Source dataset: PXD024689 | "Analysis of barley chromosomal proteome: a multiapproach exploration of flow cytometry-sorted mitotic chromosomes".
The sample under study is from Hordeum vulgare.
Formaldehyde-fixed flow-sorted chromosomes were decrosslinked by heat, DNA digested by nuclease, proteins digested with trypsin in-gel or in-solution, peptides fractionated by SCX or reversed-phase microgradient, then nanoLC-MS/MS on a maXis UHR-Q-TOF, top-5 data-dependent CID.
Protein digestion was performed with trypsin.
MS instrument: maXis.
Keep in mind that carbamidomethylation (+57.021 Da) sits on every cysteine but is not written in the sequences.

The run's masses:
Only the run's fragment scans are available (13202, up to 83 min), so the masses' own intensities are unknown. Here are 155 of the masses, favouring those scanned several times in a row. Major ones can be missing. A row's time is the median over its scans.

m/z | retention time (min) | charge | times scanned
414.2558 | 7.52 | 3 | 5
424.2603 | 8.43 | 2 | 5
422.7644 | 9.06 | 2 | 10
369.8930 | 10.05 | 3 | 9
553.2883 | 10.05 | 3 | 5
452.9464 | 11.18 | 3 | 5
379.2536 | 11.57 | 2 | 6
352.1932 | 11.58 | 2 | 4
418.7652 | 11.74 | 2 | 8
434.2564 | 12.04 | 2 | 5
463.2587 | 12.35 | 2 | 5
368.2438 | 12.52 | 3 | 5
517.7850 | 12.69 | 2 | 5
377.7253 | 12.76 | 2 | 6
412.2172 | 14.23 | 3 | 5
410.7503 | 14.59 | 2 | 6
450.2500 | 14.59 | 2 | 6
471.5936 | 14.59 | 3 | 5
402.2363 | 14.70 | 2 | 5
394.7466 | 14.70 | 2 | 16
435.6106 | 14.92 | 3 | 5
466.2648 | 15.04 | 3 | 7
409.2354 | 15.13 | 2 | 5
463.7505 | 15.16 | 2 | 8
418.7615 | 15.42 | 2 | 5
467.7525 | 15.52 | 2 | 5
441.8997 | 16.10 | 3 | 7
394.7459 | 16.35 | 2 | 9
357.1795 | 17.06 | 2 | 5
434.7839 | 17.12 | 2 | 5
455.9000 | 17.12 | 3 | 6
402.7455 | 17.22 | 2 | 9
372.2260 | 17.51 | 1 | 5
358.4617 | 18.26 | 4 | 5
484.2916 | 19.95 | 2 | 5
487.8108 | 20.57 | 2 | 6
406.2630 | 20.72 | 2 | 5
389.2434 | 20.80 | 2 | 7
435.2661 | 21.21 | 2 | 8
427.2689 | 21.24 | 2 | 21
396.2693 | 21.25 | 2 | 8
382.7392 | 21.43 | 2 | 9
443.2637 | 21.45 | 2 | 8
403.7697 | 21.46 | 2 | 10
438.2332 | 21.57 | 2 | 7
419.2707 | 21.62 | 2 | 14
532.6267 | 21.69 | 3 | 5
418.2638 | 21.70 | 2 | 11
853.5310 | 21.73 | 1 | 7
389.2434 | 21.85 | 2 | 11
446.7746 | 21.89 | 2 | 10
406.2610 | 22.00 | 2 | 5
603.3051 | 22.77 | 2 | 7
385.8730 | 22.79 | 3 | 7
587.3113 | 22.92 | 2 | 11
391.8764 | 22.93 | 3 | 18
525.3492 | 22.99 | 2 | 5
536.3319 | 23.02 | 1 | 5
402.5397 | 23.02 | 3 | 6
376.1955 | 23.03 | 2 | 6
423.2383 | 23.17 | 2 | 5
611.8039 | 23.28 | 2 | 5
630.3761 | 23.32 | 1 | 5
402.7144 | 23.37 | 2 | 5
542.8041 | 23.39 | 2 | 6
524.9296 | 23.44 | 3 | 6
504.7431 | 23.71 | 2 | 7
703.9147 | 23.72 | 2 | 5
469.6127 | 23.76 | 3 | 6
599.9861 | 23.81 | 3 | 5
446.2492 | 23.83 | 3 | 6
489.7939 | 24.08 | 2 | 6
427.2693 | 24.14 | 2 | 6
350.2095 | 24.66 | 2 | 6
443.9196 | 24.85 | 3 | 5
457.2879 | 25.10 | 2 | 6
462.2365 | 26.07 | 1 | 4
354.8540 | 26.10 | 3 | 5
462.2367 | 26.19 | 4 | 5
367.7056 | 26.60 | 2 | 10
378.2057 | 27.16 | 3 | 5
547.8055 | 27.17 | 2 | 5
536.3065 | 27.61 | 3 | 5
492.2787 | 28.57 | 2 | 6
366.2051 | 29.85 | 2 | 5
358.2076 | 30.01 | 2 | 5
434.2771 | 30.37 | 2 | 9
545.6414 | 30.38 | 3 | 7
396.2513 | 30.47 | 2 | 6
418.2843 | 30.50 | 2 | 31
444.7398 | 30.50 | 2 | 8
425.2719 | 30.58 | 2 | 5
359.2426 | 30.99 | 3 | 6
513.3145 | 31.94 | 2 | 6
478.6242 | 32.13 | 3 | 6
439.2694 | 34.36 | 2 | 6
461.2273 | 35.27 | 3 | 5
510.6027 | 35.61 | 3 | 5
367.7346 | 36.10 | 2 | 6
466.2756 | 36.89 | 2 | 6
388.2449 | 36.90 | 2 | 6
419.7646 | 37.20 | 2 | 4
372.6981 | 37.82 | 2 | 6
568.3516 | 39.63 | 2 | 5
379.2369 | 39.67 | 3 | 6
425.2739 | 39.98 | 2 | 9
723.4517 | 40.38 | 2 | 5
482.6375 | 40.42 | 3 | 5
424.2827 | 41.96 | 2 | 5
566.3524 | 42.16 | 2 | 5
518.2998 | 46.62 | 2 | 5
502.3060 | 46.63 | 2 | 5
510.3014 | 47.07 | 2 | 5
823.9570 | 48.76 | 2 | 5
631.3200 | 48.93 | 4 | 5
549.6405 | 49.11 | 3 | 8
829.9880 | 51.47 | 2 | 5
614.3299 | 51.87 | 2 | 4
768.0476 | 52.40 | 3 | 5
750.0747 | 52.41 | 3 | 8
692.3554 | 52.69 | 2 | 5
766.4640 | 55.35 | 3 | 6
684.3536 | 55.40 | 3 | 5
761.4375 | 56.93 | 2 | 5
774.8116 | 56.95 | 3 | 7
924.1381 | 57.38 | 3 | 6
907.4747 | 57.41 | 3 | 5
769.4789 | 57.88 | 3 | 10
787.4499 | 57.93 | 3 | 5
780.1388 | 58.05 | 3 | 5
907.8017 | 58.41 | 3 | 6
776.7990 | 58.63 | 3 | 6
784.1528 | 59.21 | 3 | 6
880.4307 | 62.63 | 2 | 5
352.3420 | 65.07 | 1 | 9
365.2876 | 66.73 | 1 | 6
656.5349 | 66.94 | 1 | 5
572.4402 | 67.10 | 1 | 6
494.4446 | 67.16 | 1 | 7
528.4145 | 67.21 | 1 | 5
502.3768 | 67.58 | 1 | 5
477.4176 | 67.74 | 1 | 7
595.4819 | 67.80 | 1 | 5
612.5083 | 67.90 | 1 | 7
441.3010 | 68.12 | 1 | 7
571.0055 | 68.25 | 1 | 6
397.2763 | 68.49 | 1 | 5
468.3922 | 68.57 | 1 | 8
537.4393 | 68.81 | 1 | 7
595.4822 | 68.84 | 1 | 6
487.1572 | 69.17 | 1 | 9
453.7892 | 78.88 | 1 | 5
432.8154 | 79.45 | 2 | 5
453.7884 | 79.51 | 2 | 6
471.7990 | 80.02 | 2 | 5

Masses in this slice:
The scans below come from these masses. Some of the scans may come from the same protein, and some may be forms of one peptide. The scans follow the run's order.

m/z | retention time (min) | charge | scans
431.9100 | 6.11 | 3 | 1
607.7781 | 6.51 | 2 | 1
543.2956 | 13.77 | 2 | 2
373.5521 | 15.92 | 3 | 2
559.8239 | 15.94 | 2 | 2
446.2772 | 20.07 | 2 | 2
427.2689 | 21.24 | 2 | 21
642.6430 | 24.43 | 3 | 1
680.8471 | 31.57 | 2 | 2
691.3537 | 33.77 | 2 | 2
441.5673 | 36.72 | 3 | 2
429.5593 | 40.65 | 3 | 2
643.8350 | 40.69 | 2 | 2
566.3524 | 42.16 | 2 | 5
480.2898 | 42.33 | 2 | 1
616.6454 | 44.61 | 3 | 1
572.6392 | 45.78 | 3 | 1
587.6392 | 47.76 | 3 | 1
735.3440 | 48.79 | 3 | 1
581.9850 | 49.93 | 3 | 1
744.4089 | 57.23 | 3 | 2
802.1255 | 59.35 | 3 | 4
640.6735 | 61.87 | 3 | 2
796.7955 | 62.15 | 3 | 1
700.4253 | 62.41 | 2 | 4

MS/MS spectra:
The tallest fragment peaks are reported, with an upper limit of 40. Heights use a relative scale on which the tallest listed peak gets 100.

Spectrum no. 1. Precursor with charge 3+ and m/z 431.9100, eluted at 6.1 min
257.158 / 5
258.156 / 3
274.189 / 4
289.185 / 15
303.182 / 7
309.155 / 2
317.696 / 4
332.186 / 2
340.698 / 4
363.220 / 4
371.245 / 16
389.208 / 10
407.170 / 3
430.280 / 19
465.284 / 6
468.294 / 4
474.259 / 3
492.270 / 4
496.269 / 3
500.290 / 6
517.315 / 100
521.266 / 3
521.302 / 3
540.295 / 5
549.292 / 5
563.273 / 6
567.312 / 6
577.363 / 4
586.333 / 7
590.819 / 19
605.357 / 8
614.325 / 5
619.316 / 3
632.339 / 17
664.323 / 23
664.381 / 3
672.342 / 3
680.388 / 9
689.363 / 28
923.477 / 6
Identified fragments:
274.19,y2
430.28,y4
517.32,y5
632.34,y6
689.36,y7
923.48,y9
540.30,y10^2
590.82,y11^2
371.25,b3
468.29,b4
605.36,b5
303.18,b5^2
389.21,b7^2
500.29,y5-17
614.33,y6-18
672.34,y7-17
577.36,a5
258.16,int. TR
407.17,int. PHGN[Deamidated]
492.27,int. TRPH
Best hit: ITRPHGN[Deamidated]SGVVR (prob. 0.99)

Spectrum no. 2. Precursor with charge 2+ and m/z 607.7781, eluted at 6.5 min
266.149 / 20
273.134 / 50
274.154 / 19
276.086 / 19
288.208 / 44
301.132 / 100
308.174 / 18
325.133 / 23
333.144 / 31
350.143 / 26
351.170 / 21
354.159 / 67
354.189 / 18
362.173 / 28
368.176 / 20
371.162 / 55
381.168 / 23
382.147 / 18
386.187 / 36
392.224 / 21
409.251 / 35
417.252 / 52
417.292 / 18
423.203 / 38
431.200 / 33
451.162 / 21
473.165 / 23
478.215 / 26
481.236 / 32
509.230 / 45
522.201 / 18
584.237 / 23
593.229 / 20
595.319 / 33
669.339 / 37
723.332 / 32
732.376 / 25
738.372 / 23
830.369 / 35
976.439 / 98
Identified fragments:
288.21,y2
417.25,y3
669.34,y5
976.44,y7
386.19,b3
368.18,b3-18
333.14,b5-18^2
Best hit: THFCHDELR (prob. 0.99)

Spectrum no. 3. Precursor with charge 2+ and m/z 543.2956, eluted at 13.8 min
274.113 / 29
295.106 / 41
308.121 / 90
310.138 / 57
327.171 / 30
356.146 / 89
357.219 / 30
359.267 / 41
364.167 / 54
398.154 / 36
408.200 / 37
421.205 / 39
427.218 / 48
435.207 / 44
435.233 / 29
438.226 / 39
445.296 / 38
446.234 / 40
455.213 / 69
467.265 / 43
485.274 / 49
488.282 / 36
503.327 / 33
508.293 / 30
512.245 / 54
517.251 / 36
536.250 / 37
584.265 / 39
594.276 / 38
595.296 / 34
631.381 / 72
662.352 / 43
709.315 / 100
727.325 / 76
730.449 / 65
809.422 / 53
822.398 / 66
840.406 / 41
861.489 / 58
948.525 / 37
Identified fragments:
359.27,y3
503.33,y5
631.38,y7
730.45,y8
861.49,y9
948.53,y10
356.15,b3
455.21,b4
727.33,b8
364.17,b8^2
840.41,b9
357.22,y8-17^2
709.32,b8-18
822.40,b9-18
427.22,a4
Best hit: HSMVGAGSLVK (prob. 0.99)

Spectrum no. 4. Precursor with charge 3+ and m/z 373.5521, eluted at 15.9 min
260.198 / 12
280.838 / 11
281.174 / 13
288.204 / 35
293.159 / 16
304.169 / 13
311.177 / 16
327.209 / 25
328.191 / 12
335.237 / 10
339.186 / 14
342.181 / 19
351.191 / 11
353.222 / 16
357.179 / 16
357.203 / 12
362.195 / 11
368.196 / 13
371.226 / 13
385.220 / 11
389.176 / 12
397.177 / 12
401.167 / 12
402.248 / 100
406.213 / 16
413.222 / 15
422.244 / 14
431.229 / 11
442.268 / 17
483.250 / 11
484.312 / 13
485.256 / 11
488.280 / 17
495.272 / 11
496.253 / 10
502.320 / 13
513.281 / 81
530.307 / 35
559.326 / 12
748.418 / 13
Identified fragments:
288.20,y2
402.25,y3
530.31,y4
748.42,y6
293.16,y7^3
371.23,b3
442.27,b4
385.22,y3-17
513.28,y4-17
353.22,b3-18
Best hit: LKEAFQNIR (prob. 0.99)

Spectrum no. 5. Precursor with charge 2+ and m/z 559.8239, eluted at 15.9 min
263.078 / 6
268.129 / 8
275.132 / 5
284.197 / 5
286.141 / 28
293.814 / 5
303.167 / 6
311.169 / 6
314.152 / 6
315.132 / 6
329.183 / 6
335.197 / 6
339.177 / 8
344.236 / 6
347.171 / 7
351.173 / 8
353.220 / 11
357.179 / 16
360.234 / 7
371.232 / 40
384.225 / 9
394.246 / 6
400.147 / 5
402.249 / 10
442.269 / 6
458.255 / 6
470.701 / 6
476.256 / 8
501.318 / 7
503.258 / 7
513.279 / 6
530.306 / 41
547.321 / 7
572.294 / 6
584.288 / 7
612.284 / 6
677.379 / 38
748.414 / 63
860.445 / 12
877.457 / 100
The same neutral mass as scan 4, in a different charge state and at about the same time. Recurring here: scan 4's b3, b4, y3, y4 and y6.
Identified fragments:
402.25,y3
530.31,y4
677.38,y5
748.41,y6
877.46,y7
371.23,b3
442.27,b4
513.28,y4-17
353.22,b3-18
329.18,int. KEA
476.26,int. KEAF
Best hit: LKEAFQNIR (prob. 0.99)

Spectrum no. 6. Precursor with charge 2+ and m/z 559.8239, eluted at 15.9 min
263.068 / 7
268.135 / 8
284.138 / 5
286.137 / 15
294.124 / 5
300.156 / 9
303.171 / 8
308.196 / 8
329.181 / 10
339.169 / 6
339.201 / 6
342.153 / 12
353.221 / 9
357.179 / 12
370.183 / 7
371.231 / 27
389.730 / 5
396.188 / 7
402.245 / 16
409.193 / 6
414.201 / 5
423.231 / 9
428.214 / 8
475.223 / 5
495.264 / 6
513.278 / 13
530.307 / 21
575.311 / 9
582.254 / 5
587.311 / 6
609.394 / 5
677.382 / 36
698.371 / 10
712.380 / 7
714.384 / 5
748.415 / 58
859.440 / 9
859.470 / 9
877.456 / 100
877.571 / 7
The same precursor as scan 5 and at about the same time. The peaks in common include scan 5's b3, y3, y4, y5, y6 and y7.
Identified fragments:
402.25,y3
530.31,y4
677.38,y5
748.42,y6
877.46,y7
371.23,b3
513.28,y4-17
859.44,y7-18
353.22,b3-18
329.18,int. KEA
Best hit: LKEAFQNIR (prob. 0.99)

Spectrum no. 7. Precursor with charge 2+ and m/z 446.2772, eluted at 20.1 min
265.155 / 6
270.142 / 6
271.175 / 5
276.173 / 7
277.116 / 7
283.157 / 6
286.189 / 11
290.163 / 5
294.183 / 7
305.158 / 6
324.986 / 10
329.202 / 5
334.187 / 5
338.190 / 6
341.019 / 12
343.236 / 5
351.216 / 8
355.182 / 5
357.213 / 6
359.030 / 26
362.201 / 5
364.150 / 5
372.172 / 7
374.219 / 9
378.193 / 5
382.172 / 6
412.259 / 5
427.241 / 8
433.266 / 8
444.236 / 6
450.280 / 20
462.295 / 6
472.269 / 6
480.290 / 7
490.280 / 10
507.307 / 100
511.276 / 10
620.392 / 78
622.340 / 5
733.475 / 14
Identified fragments:
450.28,y3
507.31,y4
620.39,y5
733.48,y6
286.19,y2-17
490.28,y4-17
Best hit: GTILGFKR (prob. 0.95)

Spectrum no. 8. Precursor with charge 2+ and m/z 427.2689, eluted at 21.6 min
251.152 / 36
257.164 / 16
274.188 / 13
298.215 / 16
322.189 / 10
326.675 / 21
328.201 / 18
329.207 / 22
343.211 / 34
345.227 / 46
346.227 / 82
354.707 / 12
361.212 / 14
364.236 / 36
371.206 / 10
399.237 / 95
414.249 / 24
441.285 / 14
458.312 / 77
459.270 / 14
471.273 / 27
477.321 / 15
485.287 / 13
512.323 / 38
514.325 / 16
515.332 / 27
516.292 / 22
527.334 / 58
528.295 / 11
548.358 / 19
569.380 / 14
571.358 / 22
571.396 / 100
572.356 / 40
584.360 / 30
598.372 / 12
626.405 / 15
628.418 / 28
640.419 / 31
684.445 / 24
Identified fragments: none made
Best hit: unidentified

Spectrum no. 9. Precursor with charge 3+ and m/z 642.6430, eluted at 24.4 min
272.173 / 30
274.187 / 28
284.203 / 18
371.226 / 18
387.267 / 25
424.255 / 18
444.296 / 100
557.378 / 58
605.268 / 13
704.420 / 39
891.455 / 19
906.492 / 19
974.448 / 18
Identified fragments:
274.19,y2
387.27,y3
444.30,y4
557.38,y5
704.42,y6
Best hit: FAHKDEEYDSM[Oxidation]LGIVR (prob. 0.90)

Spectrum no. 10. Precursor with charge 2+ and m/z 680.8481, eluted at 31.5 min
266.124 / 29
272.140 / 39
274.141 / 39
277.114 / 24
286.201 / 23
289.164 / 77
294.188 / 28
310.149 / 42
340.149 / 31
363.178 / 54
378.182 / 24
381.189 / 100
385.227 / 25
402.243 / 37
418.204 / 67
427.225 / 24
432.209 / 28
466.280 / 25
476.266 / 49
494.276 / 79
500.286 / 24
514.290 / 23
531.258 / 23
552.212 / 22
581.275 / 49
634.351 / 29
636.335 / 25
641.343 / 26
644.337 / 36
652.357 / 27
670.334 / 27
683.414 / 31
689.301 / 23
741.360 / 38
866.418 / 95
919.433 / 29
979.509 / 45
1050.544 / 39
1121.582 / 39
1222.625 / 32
Identified fragments: none made
Best hit: no confident match

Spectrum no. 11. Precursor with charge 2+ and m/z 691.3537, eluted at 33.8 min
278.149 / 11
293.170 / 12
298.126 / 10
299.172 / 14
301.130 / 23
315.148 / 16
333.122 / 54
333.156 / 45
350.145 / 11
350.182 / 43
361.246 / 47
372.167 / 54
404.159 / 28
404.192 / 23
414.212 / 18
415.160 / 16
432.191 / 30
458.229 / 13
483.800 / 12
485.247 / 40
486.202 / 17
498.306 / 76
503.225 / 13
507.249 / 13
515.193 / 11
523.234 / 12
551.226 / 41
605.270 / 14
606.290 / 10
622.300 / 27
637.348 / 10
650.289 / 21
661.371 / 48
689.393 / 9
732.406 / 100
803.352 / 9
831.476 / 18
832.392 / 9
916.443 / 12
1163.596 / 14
Identified fragments: none made
Best hit: no reliable match

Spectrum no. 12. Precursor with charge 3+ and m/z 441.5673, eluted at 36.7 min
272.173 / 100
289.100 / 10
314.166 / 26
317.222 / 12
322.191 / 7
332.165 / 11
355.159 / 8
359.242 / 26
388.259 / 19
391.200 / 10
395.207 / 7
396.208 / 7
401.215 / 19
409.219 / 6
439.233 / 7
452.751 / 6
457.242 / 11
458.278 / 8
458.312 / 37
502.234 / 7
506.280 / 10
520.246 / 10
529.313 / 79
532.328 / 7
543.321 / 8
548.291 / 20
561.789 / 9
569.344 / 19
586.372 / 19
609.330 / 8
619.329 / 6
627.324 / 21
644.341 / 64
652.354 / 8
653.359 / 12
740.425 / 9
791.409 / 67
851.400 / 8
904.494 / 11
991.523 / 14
Identified fragments:
272.17,y2
401.22,y3
529.31,y4
644.34,y5
791.41,y6
396.21,y6^2
904.49,y7
452.75,y7^2
991.52,y8
561.79,y9^2
332.17,b3
391.20,int. FDK
520.25,int. FDKE
Best hit: TVMSIFDKEPR (prob. 0.99)

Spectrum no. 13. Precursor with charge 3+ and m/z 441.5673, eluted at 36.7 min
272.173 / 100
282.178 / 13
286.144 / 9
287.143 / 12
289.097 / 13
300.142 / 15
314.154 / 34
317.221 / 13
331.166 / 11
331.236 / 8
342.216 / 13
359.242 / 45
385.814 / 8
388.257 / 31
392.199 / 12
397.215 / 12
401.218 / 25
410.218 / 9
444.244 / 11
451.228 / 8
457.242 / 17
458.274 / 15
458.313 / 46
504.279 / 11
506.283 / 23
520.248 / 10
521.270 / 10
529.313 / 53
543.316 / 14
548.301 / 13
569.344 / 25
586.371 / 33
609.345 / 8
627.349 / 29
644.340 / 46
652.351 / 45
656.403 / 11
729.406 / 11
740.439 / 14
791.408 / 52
Same precursor as scan 12 and at about the same time. Shared peaks include scan 12's y2, y3, y4, y5 and y6.
Identified fragments:
272.17,y2
401.22,y3
529.31,y4
644.34,y5
791.41,y6
314.15,b3-18
Best hit: TVMSIFDKEPR (prob. 0.99)

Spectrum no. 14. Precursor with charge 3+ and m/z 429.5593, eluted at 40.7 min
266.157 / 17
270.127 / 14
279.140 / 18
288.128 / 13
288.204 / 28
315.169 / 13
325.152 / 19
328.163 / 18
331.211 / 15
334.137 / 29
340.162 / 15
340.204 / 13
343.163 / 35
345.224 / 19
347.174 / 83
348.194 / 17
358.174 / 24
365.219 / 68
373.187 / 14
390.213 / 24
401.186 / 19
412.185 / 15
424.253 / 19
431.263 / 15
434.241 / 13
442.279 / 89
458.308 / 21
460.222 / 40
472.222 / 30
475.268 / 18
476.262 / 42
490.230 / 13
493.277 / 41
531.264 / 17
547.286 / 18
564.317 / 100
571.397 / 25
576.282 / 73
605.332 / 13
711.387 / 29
Identified fragments:
365.22,y3
493.28,y4
564.32,y5
711.39,y6
358.17,b3
576.28,b5
348.19,y3-17
475.27,y4-18
547.29,y5-17
340.16,b3-18
412.19,b4-17
315.17,int. KDA
347.17,int. FAQ
Best hit: NKDAFFAQFAK (prob. 0.99)

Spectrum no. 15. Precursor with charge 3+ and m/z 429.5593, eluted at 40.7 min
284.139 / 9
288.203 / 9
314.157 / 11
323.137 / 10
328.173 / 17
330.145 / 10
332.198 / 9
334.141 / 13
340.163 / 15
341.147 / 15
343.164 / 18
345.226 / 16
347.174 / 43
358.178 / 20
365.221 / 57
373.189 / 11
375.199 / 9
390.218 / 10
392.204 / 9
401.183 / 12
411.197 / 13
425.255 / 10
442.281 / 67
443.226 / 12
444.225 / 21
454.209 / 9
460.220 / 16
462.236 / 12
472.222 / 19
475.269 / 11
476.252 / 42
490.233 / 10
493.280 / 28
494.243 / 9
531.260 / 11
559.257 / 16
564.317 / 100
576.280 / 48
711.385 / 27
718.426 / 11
Same precursor as scan 14 and at about the same time. Recurring here: that scan's b3, b5, y3, y4, y5 and y6.
Identified fragments:
365.22,y3
493.28,y4
564.32,y5
711.39,y6
358.18,b3
576.28,b5
475.27,y4-18
476.25,y4-17
340.16,b3-18
341.15,b3-17
411.20,b4-18
559.26,b5-17
334.14,int. DAF
347.17,int. FAQ
462.24,int. KDAF
494.24,int. FFAQ
Best hit: NKDAFFAQFAK (prob. 0.99)

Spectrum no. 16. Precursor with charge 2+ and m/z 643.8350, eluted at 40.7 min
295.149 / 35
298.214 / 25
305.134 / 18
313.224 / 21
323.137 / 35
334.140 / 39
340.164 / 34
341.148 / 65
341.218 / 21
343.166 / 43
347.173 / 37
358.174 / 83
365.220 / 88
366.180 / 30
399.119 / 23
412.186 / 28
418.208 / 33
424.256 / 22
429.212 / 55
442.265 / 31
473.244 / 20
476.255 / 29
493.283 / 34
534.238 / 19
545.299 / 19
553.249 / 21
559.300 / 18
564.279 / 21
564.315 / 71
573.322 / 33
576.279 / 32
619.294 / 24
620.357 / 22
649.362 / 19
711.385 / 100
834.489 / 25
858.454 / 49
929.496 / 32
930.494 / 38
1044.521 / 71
The same neutral mass as scan 14, in a different charge state and at about the same time. The peaks in common include scan 14's b3, b5, y3, y4, y5 and y6.
Identified fragments:
365.22,y3
493.28,y4
564.32,y5
711.39,y6
858.45,y7
929.50,y8
1044.52,y9
358.17,b3
429.21,b4
576.28,b5
476.26,y4-17
340.16,b3-18
341.15,b3-17
412.19,b4-17
334.14,int. DAF
347.17,int. FAQ
366.18,int. AFF
418.21,int. AQFA
930.49,y8 iso1
Best hit: NKDAFFAQFAK (prob. 0.99)

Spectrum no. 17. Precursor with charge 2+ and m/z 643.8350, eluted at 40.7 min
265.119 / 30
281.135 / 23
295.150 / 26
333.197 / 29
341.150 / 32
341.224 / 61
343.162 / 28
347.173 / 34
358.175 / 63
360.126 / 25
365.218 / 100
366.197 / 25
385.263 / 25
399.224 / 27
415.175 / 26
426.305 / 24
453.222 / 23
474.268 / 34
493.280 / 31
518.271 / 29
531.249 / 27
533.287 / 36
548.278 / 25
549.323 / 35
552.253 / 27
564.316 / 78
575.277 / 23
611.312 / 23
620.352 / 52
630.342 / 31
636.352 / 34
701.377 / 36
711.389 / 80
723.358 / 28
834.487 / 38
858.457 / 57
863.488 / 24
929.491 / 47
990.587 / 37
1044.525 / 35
The same precursor as scan 16 and at about the same time. Shared peaks include scan 16's b3, y3, y4, y5, y6, y7, y8 and y9.
Identified fragments:
365.22,y3
493.28,y4
564.32,y5
711.39,y6
858.46,y7
929.49,y8
1044.53,y9
358.18,b3
723.36,b6
341.15,b3-17
453.22,b8-17^2
347.17,int. FAQ
Best hit: NKDAFFAQFAK (prob. 0.99)

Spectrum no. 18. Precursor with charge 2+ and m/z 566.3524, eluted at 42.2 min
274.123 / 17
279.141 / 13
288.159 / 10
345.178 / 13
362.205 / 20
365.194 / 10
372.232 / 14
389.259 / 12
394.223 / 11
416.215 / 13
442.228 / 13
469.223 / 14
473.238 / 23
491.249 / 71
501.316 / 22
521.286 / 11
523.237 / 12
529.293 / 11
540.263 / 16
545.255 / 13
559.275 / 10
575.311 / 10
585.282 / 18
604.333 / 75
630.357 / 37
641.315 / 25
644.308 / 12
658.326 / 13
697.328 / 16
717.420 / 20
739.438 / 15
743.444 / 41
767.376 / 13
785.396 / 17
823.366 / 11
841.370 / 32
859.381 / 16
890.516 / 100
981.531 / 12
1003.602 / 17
Identified fragments: none made
Best hit: none found

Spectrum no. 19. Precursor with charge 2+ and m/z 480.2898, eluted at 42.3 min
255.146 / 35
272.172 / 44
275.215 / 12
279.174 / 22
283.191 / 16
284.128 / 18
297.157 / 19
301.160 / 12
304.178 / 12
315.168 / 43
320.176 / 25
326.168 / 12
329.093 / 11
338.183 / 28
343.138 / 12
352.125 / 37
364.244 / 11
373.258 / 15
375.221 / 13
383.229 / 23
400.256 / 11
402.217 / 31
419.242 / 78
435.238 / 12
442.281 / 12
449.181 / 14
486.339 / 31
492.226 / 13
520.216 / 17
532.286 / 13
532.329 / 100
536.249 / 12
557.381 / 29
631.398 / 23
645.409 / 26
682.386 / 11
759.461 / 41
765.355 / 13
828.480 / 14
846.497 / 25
Identified fragments:
272.17,y2
419.24,y3
532.33,y4
645.41,y5
759.46,y6
846.50,y7
315.17,b3
255.15,y2-17
402.22,y3-17
828.48,y7-18
297.16,b3-18
Best hit: LSNLIFPR (prob. 0.99)
Likely interfering peptide: SLHPSDGALALVVR [z=3] - b3 338.18, y3 373.26, b4 435.24, y4 486.34, y5 557.38, b8 765.36

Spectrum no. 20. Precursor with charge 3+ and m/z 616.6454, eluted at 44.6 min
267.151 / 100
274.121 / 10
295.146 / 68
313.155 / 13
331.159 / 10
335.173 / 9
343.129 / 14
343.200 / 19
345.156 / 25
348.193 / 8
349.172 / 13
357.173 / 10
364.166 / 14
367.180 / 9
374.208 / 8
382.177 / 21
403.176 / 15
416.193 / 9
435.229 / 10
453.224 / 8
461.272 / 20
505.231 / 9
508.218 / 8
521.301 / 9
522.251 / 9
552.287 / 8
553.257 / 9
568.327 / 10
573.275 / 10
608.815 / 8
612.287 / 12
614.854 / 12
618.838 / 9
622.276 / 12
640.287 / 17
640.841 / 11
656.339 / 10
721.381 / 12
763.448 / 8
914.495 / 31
Identified fragments:
348.19,y3
461.27,y4
914.50,y9
640.84,y13^2
295.15,b2
382.18,b3
331.16,y3-17
343.20,y7-17^2
364.17,b3-18
267.15,a2
274.12,int. SW
345.16,int. SWA
416.19,int. SWAA
Best hit: FFSWAASHPDAAVLNSK (prob. 0.90)

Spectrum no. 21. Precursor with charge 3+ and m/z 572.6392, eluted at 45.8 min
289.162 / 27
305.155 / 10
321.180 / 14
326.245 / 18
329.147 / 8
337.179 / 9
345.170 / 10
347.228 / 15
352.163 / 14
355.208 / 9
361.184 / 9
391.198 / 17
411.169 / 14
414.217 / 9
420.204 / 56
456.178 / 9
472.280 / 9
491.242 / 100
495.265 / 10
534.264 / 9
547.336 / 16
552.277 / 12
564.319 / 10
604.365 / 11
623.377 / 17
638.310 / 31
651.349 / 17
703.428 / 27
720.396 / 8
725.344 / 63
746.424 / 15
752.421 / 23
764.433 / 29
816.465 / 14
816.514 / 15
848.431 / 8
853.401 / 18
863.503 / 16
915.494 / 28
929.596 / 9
Identified fragments:
289.16,y3
420.20,y4
491.24,y5
638.31,y6
725.34,y7
853.40,y8
564.32,b5
651.35,b6
764.43,b7
863.50,b8
746.42,b7-18
352.16,int. VDH
Best hit: VLVDHSIVQSFAMGGR (prob. 0.99)

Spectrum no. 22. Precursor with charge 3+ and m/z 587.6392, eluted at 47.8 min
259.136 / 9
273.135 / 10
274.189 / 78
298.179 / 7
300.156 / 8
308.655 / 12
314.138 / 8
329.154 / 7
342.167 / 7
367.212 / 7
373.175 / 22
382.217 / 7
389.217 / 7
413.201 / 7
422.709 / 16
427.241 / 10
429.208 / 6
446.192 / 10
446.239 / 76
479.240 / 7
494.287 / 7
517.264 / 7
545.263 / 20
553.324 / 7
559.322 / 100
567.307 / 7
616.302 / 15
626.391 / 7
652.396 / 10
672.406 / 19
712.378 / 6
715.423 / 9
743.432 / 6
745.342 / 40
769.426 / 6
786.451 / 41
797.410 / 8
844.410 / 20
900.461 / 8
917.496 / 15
Identified fragments:
274.19,y2
389.22,y3
446.24,y4
559.32,y5
672.41,y6
786.45,y7
917.50,y8
446.19,b4
545.26,b5
273.14,b5^2
616.30,b6
308.66,b6^2
745.34,b7
373.18,b7^2
844.41,b8
422.71,b8^2
429.21,y4-17
769.43,y7-17
900.46,y8-17
314.14,b3-18
517.26,a5
300.16,int. VAE
Best hit: HGHNVAEVMNLIGDVR (prob. 0.99)

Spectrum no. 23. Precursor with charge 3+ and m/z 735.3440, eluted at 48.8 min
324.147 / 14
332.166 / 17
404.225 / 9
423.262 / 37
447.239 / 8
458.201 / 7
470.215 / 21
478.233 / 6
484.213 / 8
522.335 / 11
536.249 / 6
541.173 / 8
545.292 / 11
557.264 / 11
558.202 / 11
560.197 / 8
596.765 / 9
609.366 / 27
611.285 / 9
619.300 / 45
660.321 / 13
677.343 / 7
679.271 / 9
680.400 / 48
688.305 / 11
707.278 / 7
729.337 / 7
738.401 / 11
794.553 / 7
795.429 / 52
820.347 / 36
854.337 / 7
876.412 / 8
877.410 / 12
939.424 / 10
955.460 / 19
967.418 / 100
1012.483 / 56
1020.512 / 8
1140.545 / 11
Identified fragments:
423.26,y3
522.34,y4
609.37,y5
680.40,y6
795.43,y7
955.46,y8
478.23,y8^2
1012.48,y9
1140.55,y10
619.30,y11^2
545.29,b4
660.32,b5
820.35,b6
967.42,b7
484.21,b7^2
596.77,b9^2
939.42,a7
729.34,precursor-18^3
558.20,int. PQGCD
560.20,int. FHDC
Best hit: IFFHDCFPQGCDASVYLK (prob. 0.99)

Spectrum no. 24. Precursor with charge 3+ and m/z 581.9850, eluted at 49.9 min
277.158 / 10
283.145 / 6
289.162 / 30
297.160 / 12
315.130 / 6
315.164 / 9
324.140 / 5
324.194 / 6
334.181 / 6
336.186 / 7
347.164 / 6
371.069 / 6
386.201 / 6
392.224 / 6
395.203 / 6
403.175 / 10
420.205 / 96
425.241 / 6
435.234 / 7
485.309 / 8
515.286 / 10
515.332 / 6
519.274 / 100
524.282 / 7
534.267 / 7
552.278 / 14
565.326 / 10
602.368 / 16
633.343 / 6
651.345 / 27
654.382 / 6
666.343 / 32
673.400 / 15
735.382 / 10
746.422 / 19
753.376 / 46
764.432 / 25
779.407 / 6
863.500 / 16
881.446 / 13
Identified fragments:
289.16,y3
420.21,y4
519.27,y5
666.34,y6
753.38,y7
881.45,y8
651.35,b6
764.43,b7
863.50,b8
403.18,y4-17
633.34,b6-18
746.42,b7-18
334.18,int. SFV
Best hit: VLVDHSIVQSFVMGGR (prob. 0.99)

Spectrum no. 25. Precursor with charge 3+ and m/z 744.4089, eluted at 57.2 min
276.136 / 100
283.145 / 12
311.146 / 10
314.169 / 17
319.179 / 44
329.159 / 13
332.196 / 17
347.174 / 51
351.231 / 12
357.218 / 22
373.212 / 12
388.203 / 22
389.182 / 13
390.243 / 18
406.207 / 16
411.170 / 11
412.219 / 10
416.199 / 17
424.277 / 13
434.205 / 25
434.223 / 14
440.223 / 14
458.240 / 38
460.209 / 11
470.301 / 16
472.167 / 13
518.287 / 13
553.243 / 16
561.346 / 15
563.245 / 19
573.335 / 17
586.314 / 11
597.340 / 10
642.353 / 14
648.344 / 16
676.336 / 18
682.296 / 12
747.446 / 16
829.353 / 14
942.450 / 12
Identified fragments:
332.20,y3
573.34,y5
276.14,b3
347.17,b4
434.21,b5
563.25,b6
676.34,b7
329.16,b4-18
416.20,b5-18
319.18,a4
Best hit: AFGASEIIAVDVLDEKLQNAK (prob. 0.90)

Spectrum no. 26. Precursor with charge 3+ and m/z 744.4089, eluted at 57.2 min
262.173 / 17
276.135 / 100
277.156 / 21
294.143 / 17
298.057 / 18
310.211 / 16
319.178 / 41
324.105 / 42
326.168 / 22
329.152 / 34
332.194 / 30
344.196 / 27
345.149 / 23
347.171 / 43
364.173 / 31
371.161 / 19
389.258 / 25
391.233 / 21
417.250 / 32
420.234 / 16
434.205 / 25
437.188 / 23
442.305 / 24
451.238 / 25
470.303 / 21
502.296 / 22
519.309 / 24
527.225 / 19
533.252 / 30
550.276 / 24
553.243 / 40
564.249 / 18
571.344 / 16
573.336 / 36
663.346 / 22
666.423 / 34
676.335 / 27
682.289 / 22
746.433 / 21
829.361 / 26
Same precursor as scan 25 and at about the same time. Shared peaks include that scan's b3, b4, b5, b7, y3 and y5.
Identified fragments:
332.19,y3
573.34,y5
276.14,b3
347.17,b4
434.21,b5
676.34,b7
319.18,a4
Best hit: AFGASEIIAVDVLDEKLQNAK (prob. 0.90)

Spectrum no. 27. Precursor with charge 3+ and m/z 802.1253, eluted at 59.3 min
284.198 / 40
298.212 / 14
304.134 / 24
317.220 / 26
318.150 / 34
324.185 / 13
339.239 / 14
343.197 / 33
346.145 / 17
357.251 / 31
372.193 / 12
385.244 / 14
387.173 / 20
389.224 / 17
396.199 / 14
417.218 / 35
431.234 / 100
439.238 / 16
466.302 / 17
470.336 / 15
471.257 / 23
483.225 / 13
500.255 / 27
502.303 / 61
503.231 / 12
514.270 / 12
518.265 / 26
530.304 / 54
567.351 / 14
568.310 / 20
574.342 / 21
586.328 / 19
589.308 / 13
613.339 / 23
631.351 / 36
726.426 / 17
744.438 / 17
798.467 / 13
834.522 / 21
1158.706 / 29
Identified fragments:
357.25,y3
470.34,y4
834.52,y7
1158.71,y10
284.20,b3
431.23,b4
530.30,b5
631.35,b6
744.44,b7
339.24,y3-18
466.30,b5-64
567.35,b6-64
613.34,b6-18
726.43,b7-18
304.13,int. GM[Oxidation]V
318.15,int. LGM[Oxidation]
385.24,int. VTIA
417.22,int. LGM[Oxidation]V
Best hit: LLGM[Oxidation]VTIASGGVMPNIHNLLLPK (prob. 0.90)

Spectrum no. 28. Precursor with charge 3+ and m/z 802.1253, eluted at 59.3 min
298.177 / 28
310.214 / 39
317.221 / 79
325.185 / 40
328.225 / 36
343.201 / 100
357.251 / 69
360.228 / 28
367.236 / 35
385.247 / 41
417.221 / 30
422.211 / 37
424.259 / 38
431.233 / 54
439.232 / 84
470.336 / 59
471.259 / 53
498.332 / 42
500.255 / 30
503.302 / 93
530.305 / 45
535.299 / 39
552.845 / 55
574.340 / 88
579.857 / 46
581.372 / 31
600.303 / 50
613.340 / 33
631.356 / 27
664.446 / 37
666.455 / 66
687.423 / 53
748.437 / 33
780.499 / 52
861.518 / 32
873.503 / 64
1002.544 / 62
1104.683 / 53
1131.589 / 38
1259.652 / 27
Same precursor as scan 27 and at about the same time. Recurring here: scan 27's b4, b5, b6, y3 and y4.
Identified fragments:
357.25,y3
470.34,y4
579.86,y10^2
431.23,b4
530.31,b5
631.36,b6
367.24,b4-64
613.34,b6-18
Best hit: LLGM[Oxidation]VTIASGGVMPNIHNLLLPK (prob. 0.90)

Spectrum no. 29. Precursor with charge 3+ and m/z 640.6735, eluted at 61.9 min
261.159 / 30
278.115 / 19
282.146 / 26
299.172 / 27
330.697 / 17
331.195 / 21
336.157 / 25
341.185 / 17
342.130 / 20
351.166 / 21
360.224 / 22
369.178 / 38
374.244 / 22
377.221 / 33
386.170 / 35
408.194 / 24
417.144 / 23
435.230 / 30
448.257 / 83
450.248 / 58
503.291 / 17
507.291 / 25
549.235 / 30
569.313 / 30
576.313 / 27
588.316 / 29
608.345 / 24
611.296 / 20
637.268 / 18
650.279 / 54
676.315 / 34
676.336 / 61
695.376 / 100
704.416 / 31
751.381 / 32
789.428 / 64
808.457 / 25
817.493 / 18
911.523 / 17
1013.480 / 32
Identified fragments:
261.16,y2
360.22,y3
507.29,y4
608.35,y5
695.38,y6
808.46,y7
377.22,b3
588.32,b5
751.38,b6
1013.48,b8
576.31,y10-18^2
336.16,int. STF
637.27,int. PNYFD
Best hit: KTFPNYFDVLSTFVKN (prob. 0.99)

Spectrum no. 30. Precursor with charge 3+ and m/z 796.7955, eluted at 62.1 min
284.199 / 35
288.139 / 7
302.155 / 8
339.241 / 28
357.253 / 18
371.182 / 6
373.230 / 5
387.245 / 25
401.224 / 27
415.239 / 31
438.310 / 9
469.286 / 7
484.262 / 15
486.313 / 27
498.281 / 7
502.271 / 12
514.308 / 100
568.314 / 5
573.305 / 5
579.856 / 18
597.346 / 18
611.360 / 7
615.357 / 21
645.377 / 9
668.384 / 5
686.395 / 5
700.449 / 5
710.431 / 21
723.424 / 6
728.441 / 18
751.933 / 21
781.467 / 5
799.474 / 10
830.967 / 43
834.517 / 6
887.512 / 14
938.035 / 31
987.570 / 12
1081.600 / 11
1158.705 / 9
Relative to scan 27, the neutral mass is about 15.99 Da lighter. Recurring here: that scan's b3, y3, y7 and y10. Shifted by that mass: scan 27's b4 to 415.24, b5 to 514.31, b6 to 615.36, b7 to 728.44.
Identified fragments:
357.25,y3
834.52,y7
1158.71,y10
579.86,y10^2
645.38,y11^2
723.42,y13^2
751.93,y14^2
830.97,y16^2
887.51,y17^2
938.04,y18^2
987.57,y19^2
1081.60,y21^2
284.20,b3
415.24,b4
514.31,b5
615.36,b6
728.44,b7
799.47,b8
339.24,y3-18
686.40,y12-17^2
597.35,b6-18
710.43,b7-18
781.47,b8-18
387.25,a4
486.31,a5
700.45,a7
288.14,int. GMV
302.16,int. LGM
401.22,int. LGMV
Best hit: LLGMVTIASGGVMPNIHNLLLPK (prob. 0.99)

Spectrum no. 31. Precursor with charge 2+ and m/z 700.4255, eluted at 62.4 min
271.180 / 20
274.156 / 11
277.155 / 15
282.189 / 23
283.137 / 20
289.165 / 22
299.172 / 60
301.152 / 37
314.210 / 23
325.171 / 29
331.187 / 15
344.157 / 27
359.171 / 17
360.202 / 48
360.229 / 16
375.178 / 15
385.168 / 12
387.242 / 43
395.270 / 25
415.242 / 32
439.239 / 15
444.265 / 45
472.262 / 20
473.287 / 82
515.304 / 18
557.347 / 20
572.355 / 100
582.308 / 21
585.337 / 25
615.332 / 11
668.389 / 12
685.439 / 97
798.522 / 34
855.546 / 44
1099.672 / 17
Identified fragments:
289.17,y2
360.20,y3
473.29,y4
572.36,y5
685.44,y6
798.52,y7
855.55,y8
1099.67,y10
299.17,b4
582.31,b7-18
271.18,a4
359.17,int. GPFG
Best hit: GALGPFGLLVLANR as its M+2 isotope (prob. 0.99)

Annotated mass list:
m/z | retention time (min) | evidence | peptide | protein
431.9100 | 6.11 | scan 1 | ITRPHGN[Deamidated]SGVVR | Predicted protein (F2D6E9)
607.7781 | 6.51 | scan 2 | THFCHDELR | Predicted protein (F2CZS9)
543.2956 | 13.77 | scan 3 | HSMVGAGSLVK | Gamma carbonic anhydrase (A0A8I6WRY7)
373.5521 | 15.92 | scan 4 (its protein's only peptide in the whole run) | LKEAFQNIR | Predicted protein (F2DFX0) (rests on one peptide)
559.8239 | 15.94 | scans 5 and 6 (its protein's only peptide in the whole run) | LKEAFQNIR | Predicted protein (F2DFX0) (rests on one peptide)
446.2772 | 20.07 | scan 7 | GTILGFKR | Predicted protein (F2D6E9)
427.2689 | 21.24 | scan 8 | unknown | -
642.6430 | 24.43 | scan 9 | FAHKDEEYDSM[Oxidation]LGIVR | Gamma carbonic anhydrase (A0A8I6WRY7)
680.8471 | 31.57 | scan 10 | unknown | -
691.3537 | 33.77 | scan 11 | unknown | -
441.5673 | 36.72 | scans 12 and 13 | TVMSIFDKEPR | Gamma carbonic anhydrase (A0A8I6WRY7)
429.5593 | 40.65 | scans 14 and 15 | NKDAFFAQFAK | Peroxidase (F2CT17)
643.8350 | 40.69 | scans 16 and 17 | NKDAFFAQFAK | Peroxidase (F2CT17)
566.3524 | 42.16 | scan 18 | unknown | -
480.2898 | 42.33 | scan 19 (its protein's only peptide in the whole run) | LSNLIFPR | DUF7906 domain-containing protein (A0A8I6XZV8) (rests on one peptide)
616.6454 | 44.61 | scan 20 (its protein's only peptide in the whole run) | FFSWAASHPDAAVLNSK | Pentacotripeptide-repeat region of PRORP domain-containing protein (A0A8I6Z0Q5) (rests on one peptide)
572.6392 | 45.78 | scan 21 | VLVDHSIVQSFAMGGR | Predicted protein (F2CZS9)
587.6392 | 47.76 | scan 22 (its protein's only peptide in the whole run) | HGHNVAEVMNLIGDVR | ribose-phosphate diphosphokinase (A0A8I6XY19) (rests on one peptide)
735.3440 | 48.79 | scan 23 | IFFHDCFPQGCDASVYLK | Peroxidase (F2CT17)
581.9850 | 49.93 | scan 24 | VLVDHSIVQSFVMGGR | a variant or close relative of Predicted protein (F2CZS9)
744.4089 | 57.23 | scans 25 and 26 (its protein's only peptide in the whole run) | AFGASEIIAVDVLDEKLQNAK | Enoyl reductase (ER) domain-containing protein (A0A8I6YWJ8) (rests on one peptide)
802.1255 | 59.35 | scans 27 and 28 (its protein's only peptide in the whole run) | LLGM[Oxidation]VTIASGGVMPNIHNLLLPK | Histone H2A (F2E8Q3) (rests on one peptide)
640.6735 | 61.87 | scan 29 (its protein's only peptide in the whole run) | KTFPNYFDVLSTFVKN | 3-phosphoshikimate 1-carboxyvinyltransferase (A0A8I6Z6J4) (rests on one peptide)
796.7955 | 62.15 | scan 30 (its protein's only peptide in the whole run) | LLGMVTIASGGVMPNIHNLLLPK | Histone H2A (F2E8Q3) (rests on one peptide)
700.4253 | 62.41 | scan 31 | GALGPFGLLVLANR as its M+2 isotope | Predicted protein (F2CZS9)

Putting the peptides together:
- Scans 1 and 7: 2 peptides of Predicted protein (F2D6E9). These scans cover residues 16-23 and 76-87 of its 112 residues.
- Scans 2, 21, 24 and 31: 4 peptides of Predicted protein (F2CZS9) or of its close relatives.
- Scans 3, 9, 12 and 13: 3 peptides of Gamma carbonic anhydrase (LOC123425048, A0A8I6WRY7). These scans cover residues 44-54, 160-170 and 235-250 of its 275 residues.
- Scans 14, 15, 16, 17 and 23: 2 peptides of Peroxidase (F2CT17). These scans cover residues 67-84 and 281-291 of its 338 residues.